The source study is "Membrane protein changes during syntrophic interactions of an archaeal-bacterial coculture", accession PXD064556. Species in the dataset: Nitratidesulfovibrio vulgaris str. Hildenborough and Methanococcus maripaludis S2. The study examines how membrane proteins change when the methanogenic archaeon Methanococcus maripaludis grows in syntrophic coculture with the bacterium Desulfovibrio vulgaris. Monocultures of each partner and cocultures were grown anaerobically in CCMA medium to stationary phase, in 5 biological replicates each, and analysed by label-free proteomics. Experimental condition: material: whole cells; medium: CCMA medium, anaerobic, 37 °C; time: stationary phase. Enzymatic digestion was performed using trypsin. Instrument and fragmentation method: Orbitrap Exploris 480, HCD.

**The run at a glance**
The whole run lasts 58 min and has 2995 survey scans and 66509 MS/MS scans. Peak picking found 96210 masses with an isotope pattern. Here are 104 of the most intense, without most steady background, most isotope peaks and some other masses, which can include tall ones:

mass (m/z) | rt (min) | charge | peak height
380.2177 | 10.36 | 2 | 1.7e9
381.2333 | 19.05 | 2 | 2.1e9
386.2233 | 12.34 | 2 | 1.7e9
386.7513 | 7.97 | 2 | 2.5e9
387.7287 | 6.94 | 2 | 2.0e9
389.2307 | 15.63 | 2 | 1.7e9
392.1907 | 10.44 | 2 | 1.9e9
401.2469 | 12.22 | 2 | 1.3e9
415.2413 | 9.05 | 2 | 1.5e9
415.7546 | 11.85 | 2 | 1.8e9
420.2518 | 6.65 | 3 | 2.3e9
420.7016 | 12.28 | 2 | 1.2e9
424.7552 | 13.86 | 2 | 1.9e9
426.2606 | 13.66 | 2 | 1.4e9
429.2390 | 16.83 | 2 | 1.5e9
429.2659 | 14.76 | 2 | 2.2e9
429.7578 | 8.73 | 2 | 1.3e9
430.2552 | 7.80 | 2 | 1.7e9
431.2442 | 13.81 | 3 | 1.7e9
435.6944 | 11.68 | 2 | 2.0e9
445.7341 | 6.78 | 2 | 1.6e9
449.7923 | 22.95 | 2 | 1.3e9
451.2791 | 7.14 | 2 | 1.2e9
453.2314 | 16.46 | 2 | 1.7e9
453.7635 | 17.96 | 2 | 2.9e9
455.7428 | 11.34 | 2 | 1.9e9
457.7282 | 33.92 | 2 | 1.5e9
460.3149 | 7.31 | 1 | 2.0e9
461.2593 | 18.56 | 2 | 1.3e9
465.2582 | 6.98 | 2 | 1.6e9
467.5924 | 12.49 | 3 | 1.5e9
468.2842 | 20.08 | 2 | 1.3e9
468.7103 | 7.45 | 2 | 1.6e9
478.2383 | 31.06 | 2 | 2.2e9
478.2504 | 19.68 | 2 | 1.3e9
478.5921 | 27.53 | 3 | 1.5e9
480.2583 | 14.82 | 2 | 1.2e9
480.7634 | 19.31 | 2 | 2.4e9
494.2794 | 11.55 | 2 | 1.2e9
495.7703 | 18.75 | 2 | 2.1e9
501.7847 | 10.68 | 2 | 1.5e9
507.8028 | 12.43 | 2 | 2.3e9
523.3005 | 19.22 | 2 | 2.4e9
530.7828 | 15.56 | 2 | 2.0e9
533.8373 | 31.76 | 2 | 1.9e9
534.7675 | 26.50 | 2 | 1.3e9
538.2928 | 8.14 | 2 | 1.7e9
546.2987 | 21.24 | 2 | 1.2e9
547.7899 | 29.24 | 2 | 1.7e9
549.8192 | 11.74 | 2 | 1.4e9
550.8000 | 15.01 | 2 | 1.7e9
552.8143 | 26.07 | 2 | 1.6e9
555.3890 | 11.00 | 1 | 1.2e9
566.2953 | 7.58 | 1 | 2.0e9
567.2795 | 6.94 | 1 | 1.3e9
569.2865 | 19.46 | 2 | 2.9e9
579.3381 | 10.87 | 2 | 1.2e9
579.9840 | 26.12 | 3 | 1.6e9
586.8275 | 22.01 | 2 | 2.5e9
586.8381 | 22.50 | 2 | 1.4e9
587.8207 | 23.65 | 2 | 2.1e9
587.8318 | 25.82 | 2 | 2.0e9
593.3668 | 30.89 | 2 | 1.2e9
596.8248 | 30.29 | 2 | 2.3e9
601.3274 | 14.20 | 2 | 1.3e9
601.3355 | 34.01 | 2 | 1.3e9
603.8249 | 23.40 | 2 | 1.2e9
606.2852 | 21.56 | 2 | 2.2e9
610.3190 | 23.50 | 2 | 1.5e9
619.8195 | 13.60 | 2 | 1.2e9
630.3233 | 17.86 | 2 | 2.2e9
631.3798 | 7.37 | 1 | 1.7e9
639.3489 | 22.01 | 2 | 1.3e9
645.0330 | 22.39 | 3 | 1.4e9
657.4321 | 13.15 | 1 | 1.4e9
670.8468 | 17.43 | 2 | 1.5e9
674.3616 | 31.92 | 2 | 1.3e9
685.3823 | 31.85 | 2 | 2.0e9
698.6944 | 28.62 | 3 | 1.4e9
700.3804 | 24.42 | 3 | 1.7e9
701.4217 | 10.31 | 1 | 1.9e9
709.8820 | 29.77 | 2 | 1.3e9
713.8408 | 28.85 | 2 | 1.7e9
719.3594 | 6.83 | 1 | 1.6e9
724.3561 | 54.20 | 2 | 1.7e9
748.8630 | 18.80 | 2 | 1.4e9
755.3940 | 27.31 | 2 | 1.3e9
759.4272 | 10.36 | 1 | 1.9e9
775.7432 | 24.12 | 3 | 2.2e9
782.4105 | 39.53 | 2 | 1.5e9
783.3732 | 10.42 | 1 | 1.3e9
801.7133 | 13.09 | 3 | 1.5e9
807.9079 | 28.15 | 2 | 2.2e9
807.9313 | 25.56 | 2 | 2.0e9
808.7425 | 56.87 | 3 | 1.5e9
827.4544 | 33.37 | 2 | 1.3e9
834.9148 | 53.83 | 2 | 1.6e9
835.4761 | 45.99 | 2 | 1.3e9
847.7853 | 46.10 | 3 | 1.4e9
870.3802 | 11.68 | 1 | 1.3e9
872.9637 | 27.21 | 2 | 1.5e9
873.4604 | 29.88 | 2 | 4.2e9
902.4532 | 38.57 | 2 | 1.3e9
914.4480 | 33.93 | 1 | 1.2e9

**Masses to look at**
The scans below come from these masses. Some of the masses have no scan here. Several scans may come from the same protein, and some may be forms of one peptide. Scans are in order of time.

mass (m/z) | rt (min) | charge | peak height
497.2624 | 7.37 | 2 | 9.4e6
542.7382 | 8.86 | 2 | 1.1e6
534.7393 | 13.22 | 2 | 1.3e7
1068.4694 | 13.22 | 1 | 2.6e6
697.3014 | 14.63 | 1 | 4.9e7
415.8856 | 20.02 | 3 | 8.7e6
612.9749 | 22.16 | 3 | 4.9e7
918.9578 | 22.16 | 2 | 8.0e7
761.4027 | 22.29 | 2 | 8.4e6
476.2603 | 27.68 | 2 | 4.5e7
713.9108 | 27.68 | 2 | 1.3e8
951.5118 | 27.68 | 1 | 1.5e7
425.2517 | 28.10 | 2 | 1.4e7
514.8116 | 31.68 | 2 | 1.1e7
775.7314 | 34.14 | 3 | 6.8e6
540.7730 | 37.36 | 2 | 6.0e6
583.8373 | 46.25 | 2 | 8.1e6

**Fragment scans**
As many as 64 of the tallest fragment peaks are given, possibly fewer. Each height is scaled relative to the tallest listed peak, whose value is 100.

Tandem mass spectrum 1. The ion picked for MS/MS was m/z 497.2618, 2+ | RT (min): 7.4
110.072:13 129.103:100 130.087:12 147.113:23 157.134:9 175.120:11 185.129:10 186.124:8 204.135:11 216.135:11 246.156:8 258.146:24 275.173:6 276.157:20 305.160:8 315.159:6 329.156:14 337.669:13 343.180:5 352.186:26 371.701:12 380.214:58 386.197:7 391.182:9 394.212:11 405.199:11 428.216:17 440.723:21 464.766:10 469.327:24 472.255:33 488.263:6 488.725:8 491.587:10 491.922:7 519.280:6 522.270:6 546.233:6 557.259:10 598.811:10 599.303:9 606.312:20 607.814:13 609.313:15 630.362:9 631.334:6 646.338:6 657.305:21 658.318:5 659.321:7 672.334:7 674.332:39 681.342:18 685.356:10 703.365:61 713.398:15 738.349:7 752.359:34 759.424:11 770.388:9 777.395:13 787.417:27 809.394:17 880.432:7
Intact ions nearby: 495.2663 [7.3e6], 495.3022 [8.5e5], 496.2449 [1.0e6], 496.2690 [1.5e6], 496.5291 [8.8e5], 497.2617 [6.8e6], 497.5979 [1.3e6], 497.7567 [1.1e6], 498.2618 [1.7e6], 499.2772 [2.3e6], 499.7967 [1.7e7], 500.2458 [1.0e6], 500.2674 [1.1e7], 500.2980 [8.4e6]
Proposed peptides: {"LAAEHPEAR": "confident"}
From: Glycosyl transferase, group 2 family protein (DVU_2052, Q72AE5, Nitratidesulfovibrio vulgaris)
Labelled peaks: {"110.072": "immonium H", "157.134": "a2", "175.120": "y1", "185.129": "b2", "246.156": "y2", "305.160": "y5²⁺", "405.199": "y7²⁺", "440.723": "y8²⁺", "472.255": "y4", "522.270": "b5", "609.313": "y5", "809.394": "y7", "880.432": "y8"}

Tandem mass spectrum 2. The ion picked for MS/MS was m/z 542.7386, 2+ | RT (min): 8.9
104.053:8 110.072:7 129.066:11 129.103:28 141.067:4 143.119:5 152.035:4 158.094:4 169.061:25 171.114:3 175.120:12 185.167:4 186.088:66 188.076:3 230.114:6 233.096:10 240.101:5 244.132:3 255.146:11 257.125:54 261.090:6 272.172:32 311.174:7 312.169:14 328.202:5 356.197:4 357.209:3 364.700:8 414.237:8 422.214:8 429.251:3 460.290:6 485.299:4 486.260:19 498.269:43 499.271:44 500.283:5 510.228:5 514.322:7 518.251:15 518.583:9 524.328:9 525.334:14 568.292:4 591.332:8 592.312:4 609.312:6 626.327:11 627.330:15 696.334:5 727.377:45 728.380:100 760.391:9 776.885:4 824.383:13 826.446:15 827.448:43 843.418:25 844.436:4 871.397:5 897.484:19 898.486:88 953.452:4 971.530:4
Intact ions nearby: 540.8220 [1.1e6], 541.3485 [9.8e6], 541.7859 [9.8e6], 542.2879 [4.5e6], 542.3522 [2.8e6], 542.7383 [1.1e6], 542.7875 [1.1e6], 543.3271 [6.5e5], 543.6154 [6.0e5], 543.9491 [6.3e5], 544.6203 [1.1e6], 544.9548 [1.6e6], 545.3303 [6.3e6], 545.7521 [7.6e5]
Proposed peptides: {"MEGASVSEM[Oxidation]K": "fairly confident"}
From: Glycosyl transferase, group 2 family protein (DVU_2052, Q72AE5, Nitratidesulfovibrio vulgaris)
Labelled peaks: {"104.053": "immonium M", "129.103": "y1-H2O", "233.096": "a2", "261.090": "b2", "510.228": "y4", "696.334": "y6", "824.383": "y8"}

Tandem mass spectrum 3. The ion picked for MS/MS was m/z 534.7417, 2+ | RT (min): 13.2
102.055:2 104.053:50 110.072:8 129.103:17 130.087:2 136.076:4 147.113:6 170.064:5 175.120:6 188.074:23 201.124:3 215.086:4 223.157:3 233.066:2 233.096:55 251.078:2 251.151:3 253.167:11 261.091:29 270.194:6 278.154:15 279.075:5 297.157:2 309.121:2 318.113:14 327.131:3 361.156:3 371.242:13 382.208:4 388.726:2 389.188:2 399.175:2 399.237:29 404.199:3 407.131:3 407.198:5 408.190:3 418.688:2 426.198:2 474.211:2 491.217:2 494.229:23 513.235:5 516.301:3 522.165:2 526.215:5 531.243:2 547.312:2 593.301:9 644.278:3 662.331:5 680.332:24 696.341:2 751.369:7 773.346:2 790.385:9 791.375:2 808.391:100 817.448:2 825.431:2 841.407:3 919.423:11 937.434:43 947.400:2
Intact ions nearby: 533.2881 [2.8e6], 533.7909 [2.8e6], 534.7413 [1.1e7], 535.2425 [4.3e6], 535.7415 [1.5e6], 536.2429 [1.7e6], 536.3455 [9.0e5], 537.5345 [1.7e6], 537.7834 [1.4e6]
Compared with scan 2, this peptide measures about 15.99 Da lighter. Shared peaks include scan 2's b2. Shifted by that mass: that scan's y4 to 494.229, y6 to 680.332, y8 to 808.391.
Proposed peptides: {"MEGASVSEMK": "confident"}
From: Glycosyl transferase, group 2 family protein (DVU_2052, Q72AE5, Nitratidesulfovibrio vulgaris)
Labelled peaks: {"102.055": "immonium E", "104.053": "immonium M", "129.103": "y1-H2O", "130.087": "y1-NH3", "147.113": "y1", "233.096": "a2", "261.091": "b2", "278.154": "y2", "318.113": "b3", "389.188": "y3-H2O", "407.198": "y3", "494.229": "y4", "593.301": "y5", "644.278": "b7-H2O", "680.332": "y6", "751.369": "y7", "790.385": "y8-H2O", "808.391": "y8", "919.423": "y9-H2O", "937.434": "y9"}

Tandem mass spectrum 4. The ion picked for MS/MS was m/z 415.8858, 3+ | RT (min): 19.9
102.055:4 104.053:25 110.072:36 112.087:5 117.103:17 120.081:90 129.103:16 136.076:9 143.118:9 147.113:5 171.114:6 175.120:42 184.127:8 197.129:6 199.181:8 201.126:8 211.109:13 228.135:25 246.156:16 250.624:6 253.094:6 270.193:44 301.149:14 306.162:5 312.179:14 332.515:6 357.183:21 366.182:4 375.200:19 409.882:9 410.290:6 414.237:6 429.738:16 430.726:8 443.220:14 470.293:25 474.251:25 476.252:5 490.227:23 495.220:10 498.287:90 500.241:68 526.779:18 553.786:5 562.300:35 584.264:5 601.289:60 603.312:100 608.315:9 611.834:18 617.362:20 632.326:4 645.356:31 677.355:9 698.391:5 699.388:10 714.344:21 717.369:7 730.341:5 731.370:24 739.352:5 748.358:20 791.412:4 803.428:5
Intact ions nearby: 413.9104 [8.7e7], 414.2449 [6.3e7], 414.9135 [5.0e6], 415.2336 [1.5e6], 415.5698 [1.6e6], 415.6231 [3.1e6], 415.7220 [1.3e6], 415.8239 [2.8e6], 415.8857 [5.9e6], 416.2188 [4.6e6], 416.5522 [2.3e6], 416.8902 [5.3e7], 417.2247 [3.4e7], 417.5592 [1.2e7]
Proposed peptides: {"RLPMFTGMHR": "confident"}
From: Glycosyl transferase, group 2 family protein (DVU_2052, Q72AE5, Nitratidesulfovibrio vulgaris)
Labelled peaks: {"104.053": "immonium M", "110.072": "immonium H", "112.087": "immonium R-NH3", "120.081": "immonium F", "175.120": "y1", "184.127": "b3²⁺", "250.624": "y4²⁺", "270.193": "b2", "301.149": "y5²⁺", "312.179": "y2", "409.882": "parent-H2O³⁺", "443.220": "y3", "470.293": "a4", "498.287": "b4", "500.241": "y4", "584.264": "y5-NH3", "601.289": "y5", "617.362": "a5", "645.356": "b5", "730.341": "y6-H2O", "748.358": "y6", "803.428": "b7"}

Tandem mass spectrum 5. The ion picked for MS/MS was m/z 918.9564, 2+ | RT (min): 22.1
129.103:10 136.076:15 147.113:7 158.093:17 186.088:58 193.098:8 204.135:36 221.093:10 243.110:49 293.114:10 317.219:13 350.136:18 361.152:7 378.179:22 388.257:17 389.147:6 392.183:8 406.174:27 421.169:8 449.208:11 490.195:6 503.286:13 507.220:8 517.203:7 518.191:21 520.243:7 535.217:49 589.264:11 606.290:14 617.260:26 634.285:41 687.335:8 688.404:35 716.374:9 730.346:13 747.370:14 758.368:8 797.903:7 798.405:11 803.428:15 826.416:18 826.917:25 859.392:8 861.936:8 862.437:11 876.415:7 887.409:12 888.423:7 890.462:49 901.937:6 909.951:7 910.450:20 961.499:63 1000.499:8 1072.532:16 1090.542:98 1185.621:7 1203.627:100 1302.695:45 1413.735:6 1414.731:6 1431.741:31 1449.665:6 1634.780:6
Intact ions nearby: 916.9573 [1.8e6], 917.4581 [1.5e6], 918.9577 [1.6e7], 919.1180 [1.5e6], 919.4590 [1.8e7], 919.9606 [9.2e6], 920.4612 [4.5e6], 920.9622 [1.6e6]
Proposed peptides: {"NAGYEVIEASDGKDALGK": "confident"}
From: Chemotaxis protein CheY (cheY-1, Q72BP1, Nitratidesulfovibrio vulgaris)
Labelled peaks: {"129.103": "y1-H2O", "136.076": "immonium Y", "147.113": "y1", "158.093": "a2", "186.088": "b2", "193.098": "int(GY-CO)", "204.135": "y2", "221.093": "int(GY)", "243.110": "b3", "293.114": "int(YE)", "317.219": "y3", "350.136": "int(GYE)", "378.179": "a4", "388.257": "y4", "389.147": "b4-NH3", "392.183": "int(YEV)", "406.174": "b4", "449.208": "int(GYEV)", "503.286": "y5", "507.220": "a5", "517.203": "b5-H2O", "518.191": "b5-NH3", "535.217": "b5", "606.290": "a6", "617.260": "b6-NH3", "634.285": "b6", "688.404": "y7", "716.374": "y14²⁺", "730.346": "b7-NH3", "747.370": "b7", "797.903": "y15²⁺", "798.405": "y15²⁺ 13C", "803.428": "y8", "826.416": "y16²⁺", "826.917": "y16²⁺ 13C", "859.392": "b8-NH3", "861.936": "y17²⁺", "862.437": "y17²⁺ 13C", "876.415": "b8", "890.462": "y9", "909.951": "parent-H2O²⁺", "910.450": "parent-NH3²⁺", "961.499": "y10", "1072.532": "y11-H2O", "1090.542": "y11", "1185.621": "y12-H2O", "1203.627": "y12", "1302.695": "y13", "1413.735": "y14-H2O", "1414.731": "y14-H2O 13C", "1431.741": "y14", "1449.665": "b14"}

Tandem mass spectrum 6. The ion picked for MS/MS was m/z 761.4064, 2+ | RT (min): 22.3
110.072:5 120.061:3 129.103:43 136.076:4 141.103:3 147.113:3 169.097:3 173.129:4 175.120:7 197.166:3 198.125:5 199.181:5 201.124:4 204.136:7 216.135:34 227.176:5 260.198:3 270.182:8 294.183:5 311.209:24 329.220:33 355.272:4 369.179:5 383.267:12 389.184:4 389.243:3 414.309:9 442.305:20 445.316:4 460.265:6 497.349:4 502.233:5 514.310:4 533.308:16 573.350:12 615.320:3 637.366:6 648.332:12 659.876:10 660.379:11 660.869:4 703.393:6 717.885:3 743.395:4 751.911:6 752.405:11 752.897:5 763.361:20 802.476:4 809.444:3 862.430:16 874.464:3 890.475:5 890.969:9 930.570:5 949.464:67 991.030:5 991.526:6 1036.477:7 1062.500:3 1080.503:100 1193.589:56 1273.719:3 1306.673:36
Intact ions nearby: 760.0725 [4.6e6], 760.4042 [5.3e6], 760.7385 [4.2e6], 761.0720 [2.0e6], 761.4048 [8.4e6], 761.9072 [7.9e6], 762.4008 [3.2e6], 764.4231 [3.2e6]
Proposed peptides: {"SKLIMSVDDSASIR": "confident"}
From: Chemotaxis protein CheY (cheY-1, Q72BP1, Nitratidesulfovibrio vulgaris)
Labelled peaks: {"173.129": "int(SI-CO)", "175.120": "y1", "198.125": "b2-H2O", "199.181": "int(LI-CO)", "201.124": "int(SI)", "216.135": "b2", "227.176": "int(LI)", "311.209": "b3-H2O", "329.220": "b3", "355.272": "int(KLI)", "414.309": "a4", "442.305": "b4", "533.308": "y5", "573.350": "b5", "648.332": "y6", "660.379": "b6", "717.885": "y13²⁺", "752.405": "parent-H2O²⁺", "752.897": "parent-NH3²⁺", "763.361": "y7", "862.430": "y8", "949.464": "y9", "1062.500": "y10-H2O", "1080.503": "y10", "1193.589": "y11", "1306.673": "y12"}

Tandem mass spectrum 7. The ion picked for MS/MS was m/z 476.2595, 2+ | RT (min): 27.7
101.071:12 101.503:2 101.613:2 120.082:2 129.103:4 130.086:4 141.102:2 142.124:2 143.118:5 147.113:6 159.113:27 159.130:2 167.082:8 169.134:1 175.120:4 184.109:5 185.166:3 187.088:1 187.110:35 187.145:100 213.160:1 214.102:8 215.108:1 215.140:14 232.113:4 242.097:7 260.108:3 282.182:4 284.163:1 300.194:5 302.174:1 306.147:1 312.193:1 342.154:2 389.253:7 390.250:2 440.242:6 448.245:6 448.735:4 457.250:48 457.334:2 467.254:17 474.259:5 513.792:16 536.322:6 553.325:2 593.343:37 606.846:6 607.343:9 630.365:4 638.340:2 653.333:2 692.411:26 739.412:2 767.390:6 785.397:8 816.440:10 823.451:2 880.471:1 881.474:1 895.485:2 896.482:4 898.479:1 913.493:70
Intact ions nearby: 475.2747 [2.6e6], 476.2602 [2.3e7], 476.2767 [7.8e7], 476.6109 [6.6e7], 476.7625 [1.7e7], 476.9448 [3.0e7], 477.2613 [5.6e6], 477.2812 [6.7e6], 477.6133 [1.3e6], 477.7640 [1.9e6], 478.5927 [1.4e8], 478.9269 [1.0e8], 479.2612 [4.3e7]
Proposed peptides: {"QMVGFTLR": "confident"}
From: Chemotaxis protein CheY (cheY-1, Q72BP1, Nitratidesulfovibrio vulgaris)
Labelled peaks: {"101.071": "a1", "120.082": "immonium F", "175.120": "y1", "232.113": "a2", "242.097": "b2-H2O", "260.108": "b2", "306.147": "int(GFT)", "342.154": "b3-NH3", "389.253": "y3", "467.254": "parent-H2O²⁺", "536.322": "y4", "593.343": "y5", "692.411": "y6", "823.451": "y7"}
Likely interfering peptide: TLSVLPWRPTEK, charge 3, m/z 476.28; its peaks: y1 147.113, b2 215.140, b3 302.174, y4 474.259, y6 816.440, y7 913.493

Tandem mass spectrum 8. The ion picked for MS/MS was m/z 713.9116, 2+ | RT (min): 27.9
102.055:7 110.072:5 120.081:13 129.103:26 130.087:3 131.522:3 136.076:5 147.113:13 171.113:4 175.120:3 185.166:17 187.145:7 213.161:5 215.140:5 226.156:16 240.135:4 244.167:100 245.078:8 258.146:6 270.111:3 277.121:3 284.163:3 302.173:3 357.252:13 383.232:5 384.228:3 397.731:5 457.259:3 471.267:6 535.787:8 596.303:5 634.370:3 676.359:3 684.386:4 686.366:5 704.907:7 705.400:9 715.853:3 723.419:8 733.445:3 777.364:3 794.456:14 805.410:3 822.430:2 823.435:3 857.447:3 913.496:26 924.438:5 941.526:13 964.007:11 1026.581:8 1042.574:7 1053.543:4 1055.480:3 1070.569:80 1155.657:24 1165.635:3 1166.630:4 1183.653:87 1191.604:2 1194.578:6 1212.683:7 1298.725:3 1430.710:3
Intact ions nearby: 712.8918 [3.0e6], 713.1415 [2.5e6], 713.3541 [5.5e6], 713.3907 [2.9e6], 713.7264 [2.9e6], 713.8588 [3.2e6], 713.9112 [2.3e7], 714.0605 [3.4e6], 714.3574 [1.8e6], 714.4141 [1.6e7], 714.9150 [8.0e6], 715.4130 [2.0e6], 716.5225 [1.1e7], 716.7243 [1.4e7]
Proposed peptides: {"RPVQIEAFELPK": "confident"}
From: Flavoprotein domain-containing protein (MMP0204, Q6M0R5, Methanococcus maripaludis)
Labelled peaks: {"102.055": "immonium E", "120.081": "immonium F", "129.103": "y1-H2O", "130.087": "y1-NH3", "147.113": "y1", "226.156": "y2-H2O", "244.167": "y2", "277.121": "int(FE)", "357.252": "y3", "397.731": "b7²⁺", "471.267": "b8²⁺", "535.787": "b9²⁺", "704.907": "parent-H2O²⁺", "705.400": "parent-NH3²⁺", "723.419": "b6", "794.456": "b7", "941.526": "b8", "1042.574": "a9", "1053.543": "b9-NH3", "1070.569": "b9", "1155.657": "y10-H2O", "1165.635": "b10-H2O", "1166.630": "b10-NH3", "1183.653": "b10"}
Likely interfering peptide: TLSVLPWRPTEK, charge 2, m/z 713.91; its peaks: b2 215.140, b3 302.173, y7 913.496, y8 1026.581, y10 1212.683

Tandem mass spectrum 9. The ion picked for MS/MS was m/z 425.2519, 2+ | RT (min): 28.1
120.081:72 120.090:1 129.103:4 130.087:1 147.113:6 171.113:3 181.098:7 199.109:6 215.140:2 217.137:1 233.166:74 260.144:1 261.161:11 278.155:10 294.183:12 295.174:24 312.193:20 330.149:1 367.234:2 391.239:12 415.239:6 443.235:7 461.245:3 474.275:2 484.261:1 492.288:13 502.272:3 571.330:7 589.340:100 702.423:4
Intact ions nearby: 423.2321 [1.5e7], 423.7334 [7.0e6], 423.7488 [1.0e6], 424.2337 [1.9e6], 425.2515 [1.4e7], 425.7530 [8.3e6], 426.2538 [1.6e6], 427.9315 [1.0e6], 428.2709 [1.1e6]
Proposed peptides: {"FLPTLMK": "confident"}
From: Glycosyl transferase, group 2 family protein (DVU_2052, Q72AE5, Nitratidesulfovibrio vulgaris)
Labelled peaks: {"120.081": "immonium F", "129.103": "y1-H2O", "130.087": "y1-NH3", "147.113": "y1", "171.113": "int(PT-CO)", "181.098": "int(PT-H2O)", "199.109": "int(PT)", "215.140": "int(TL)", "233.166": "a2", "260.144": "y2-H2O", "261.161": "b2", "278.155": "y2", "294.183": "int(LPT-H2O)", "295.174": "y5²⁺", "312.193": "int(LPT)", "391.239": "y3", "443.235": "int(PTLM)", "474.275": "y4-H2O", "492.288": "y4", "571.330": "y5-H2O", "589.340": "y5", "702.423": "y6"}

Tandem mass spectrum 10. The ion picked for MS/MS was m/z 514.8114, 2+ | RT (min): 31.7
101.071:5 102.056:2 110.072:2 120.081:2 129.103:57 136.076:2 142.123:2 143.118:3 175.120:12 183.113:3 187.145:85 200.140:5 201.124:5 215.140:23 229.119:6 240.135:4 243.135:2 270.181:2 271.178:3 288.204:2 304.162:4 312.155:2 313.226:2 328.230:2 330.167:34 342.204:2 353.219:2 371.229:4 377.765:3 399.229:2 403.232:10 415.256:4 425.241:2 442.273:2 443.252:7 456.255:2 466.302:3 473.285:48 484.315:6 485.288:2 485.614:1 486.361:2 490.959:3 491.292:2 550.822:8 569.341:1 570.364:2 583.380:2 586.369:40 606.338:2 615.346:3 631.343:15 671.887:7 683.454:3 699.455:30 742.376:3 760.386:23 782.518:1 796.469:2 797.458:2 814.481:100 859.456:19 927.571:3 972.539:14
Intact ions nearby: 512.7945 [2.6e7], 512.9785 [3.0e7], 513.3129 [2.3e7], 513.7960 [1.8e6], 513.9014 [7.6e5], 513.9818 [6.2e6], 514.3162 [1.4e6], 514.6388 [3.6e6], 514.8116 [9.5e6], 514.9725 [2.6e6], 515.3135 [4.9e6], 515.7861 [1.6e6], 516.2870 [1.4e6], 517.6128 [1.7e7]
Proposed peptides: {"TLDLIGQLR": "confident"}
From: Flavoprotein domain-containing protein (MMP0204, Q6M0R5, Methanococcus maripaludis)
Labelled peaks: {"101.071": "immonium Q", "175.120": "y1", "187.145": "a2", "201.124": "int(LD-CO)", "215.140": "b2", "229.119": "int(LD)", "271.178": "y2-NH3", "288.204": "y2", "312.155": "b3-H2O", "330.167": "b3", "342.204": "int(LDL)", "415.256": "a4", "425.241": "b4-H2O", "443.252": "b4", "456.255": "y4-NH3", "473.285": "y4", "569.341": "y5-NH3", "586.369": "y5", "699.455": "y6", "796.469": "y7-H2O", "797.458": "y7-NH3", "814.481": "y7", "927.571": "y8"}
Likely interfering peptide: AKLEKLVEDLVER, charge 3, m/z 514.64; its peaks: b2 200.140, y2 304.162, b3 313.226, y3 403.232, b5 570.364, y5 631.343, y6 760.386, b7 782.518, y7 859.456, y8 972.539

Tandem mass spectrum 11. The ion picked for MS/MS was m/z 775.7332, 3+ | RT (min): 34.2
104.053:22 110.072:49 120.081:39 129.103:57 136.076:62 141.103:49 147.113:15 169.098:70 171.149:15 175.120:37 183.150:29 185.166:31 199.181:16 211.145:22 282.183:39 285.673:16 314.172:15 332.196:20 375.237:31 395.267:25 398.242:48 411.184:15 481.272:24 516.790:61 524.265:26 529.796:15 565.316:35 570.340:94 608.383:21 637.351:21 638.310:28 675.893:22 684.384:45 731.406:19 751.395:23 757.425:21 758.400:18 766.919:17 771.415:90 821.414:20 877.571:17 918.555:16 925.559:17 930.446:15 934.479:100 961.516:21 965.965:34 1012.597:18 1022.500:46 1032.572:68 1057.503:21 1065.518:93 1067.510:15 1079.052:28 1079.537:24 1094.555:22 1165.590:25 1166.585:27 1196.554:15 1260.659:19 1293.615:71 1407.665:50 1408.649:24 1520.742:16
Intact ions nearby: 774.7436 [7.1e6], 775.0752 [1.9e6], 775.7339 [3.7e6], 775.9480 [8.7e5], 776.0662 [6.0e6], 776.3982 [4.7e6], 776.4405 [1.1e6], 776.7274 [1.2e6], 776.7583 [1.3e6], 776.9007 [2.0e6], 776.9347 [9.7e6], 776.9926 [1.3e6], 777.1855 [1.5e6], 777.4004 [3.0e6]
Proposed peptides: {"APIIAAMHINPMMYSNPAVQR": "confident"}
From: Flavoprotein domain-containing protein (MMP0204, Q6M0R5, Methanococcus maripaludis)
Labelled peaks: {"104.053": "immonium M", "110.072": "immonium H", "136.076": "immonium Y", "141.103": "a2", "169.098": "b2", "175.120": "y1", "183.150": "int(PI-CO)", "211.145": "int(PI)", "282.183": "b3", "285.673": "y5²⁺", "395.267": "b4", "411.184": "int(AAMH)", "516.790": "b10²⁺", "565.316": "b11²⁺", "570.340": "y5", "638.310": "y11-H2O²⁺", "684.384": "y6", "771.415": "y7", "821.414": "b15²⁺", "930.446": "y16²⁺", "934.479": "y8", "965.965": "y17²⁺", "1022.500": "y18²⁺", "1032.572": "b10", "1065.518": "y9", "1079.052": "y19²⁺", "1196.554": "y10", "1260.659": "b12", "1293.615": "y11", "1407.665": "y12", "1520.742": "y13"}

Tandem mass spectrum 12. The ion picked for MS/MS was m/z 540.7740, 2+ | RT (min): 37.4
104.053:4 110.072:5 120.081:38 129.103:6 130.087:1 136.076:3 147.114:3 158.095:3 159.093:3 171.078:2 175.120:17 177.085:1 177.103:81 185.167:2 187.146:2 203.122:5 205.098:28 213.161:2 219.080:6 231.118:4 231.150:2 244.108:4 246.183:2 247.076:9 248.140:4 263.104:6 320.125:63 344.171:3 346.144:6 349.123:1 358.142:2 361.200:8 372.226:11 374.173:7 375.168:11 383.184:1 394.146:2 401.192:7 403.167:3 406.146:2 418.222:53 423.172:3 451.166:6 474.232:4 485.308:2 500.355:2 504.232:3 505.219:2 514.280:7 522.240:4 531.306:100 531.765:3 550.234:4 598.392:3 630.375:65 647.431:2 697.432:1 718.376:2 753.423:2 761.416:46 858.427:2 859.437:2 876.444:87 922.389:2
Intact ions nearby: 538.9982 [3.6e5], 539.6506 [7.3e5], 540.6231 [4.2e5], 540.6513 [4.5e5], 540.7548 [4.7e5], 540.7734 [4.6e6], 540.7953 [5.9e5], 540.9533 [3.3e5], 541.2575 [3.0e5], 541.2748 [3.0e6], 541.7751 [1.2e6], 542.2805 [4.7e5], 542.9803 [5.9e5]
Proposed peptides: {"GFDMVIGWR": "confident"}
From: Glycosyl transferase, group 2 family protein (DVU_2052, Q72AE5, Nitratidesulfovibrio vulgaris)
Labelled peaks: {"104.053": "immonium M", "120.081": "immonium F", "158.095": "y1-NH3", "159.093": "immonium W", "175.120": "y1", "177.103": "a2", "185.167": "int(VI-CO)", "203.122": "int(MV-CO)", "205.098": "b2", "213.161": "int(VI)", "219.080": "int(DM-CO)", "231.118": "int(MV)", "244.108": "int(GW)", "247.076": "int(DM)", "263.104": "int(FD)", "320.125": "b3", "344.171": "y2-NH3", "346.144": "int(DMV)", "361.200": "y2", "394.146": "int(FDM)", "401.192": "y3-NH3", "418.222": "y3", "423.172": "a4", "451.166": "b4", "514.280": "y4-NH3", "522.240": "a5", "531.306": "y4", "531.765": "parent-H2O²⁺", "550.234": "b5", "630.375": "y5", "761.416": "y6", "858.427": "y7-H2O", "876.444": "y7"}

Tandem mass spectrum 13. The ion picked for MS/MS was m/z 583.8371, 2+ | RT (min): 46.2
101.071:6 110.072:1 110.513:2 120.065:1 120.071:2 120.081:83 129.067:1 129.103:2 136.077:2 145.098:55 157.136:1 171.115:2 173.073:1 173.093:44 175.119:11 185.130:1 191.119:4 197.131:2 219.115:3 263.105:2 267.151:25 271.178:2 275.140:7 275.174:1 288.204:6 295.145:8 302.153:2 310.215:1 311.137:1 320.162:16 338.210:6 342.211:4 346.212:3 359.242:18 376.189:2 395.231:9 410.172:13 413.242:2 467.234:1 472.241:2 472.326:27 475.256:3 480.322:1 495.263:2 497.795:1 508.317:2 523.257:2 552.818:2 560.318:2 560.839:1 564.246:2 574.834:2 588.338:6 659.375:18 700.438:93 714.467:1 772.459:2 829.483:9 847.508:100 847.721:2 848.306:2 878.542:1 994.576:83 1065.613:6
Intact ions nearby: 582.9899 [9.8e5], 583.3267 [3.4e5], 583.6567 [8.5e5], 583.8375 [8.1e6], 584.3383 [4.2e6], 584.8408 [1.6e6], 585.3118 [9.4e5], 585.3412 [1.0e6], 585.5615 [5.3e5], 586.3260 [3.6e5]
Proposed peptides: {"TAFFDLLAIR": "confident"}
From: Glycosyl transferase, group 2 family protein (DVU_2052, Q72AE5, Nitratidesulfovibrio vulgaris)
Labelled peaks: {"120.081": "immonium F", "145.098": "a2", "157.136": "int(LA-CO)", "173.093": "b2", "175.119": "y1", "185.130": "int(LA)", "191.119": "int(AF-CO)", "219.115": "int(AF)", "263.105": "int(FD)", "267.151": "int(FF-CO)", "271.178": "y2-NH3", "288.204": "y2", "295.145": "int(FF)", "302.153": "b3-H2O", "320.162": "b3", "359.242": "y3", "376.189": "int(FDL)", "410.172": "int(FFD)", "413.242": "int(DLLA)", "467.234": "b4", "472.326": "y4", "497.795": "y8²⁺", "523.257": "int(FFDL)", "564.246": "b5-H2O", "574.834": "parent-H2O²⁺", "700.438": "y6", "847.508": "y7", "994.576": "y8", "1065.613": "y9"}

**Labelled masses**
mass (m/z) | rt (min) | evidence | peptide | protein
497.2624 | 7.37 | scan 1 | LAAEHPEAR | Glycosyl transferase, group 2 family protein (Q72AE5)
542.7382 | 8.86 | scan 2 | MEGASVSEM[Oxidation]K | Glycosyl transferase, group 2 family protein (Q72AE5)
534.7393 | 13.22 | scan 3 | MEGASVSEMK | Glycosyl transferase, group 2 family protein (Q72AE5)
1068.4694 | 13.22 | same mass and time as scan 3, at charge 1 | MEGASVSEMK | Glycosyl transferase, group 2 family protein (Q72AE5)
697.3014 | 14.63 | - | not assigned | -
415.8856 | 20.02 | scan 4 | RLPMFTGMHR | Glycosyl transferase, group 2 family protein (Q72AE5)
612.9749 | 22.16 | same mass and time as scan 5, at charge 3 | NAGYEVIEASDGKDALGK | cheY-1
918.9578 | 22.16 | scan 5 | NAGYEVIEASDGKDALGK | cheY-1
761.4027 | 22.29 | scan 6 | SKLIMSVDDSASIR | cheY-1
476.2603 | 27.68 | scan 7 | QMVGFTLR | cheY-1
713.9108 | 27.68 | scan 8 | RPVQIEAFELPK | Flavoprotein domain-containing protein (Q6M0R5)
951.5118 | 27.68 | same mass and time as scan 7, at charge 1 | QMVGFTLR | cheY-1
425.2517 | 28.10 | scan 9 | FLPTLMK | Glycosyl transferase, group 2 family protein (Q72AE5)
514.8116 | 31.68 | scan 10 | TLDLIGQLR | Flavoprotein domain-containing protein (Q6M0R5)
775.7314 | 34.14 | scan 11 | APIIAAMHINPMMYSNPAVQR | Flavoprotein domain-containing protein (Q6M0R5)
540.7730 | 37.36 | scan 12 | GFDMVIGWR | Glycosyl transferase, group 2 family protein (Q72AE5)
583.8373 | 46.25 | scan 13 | TAFFDLLAIR | Glycosyl transferase, group 2 family protein (Q72AE5)

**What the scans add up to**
- Scans 1, 2, 3, 4, 9, 12 and 13: 6 peptides of Glycosyl transferase, group 2 family protein (DVU_2052, Q72AE5, Nitratidesulfovibrio vulgaris). These scans cover residues 58-66, 116-124, 169-195 and 216-225 of its 240 residues.
- Scans 5, 6 and 7: 3 peptides of Chemotaxis protein CheY (cheY-1, Q72BP1, Nitratidesulfovibrio vulgaris). These scans cover residues 2-41 of its 120 residues.
- Scans 8, 10 and 11: 3 peptides of Flavoprotein domain-containing protein (MMP0204, Q6M0R5, Methanococcus maripaludis). These scans cover residues 20-28, 57-68 and 115-135 of its 176 residues.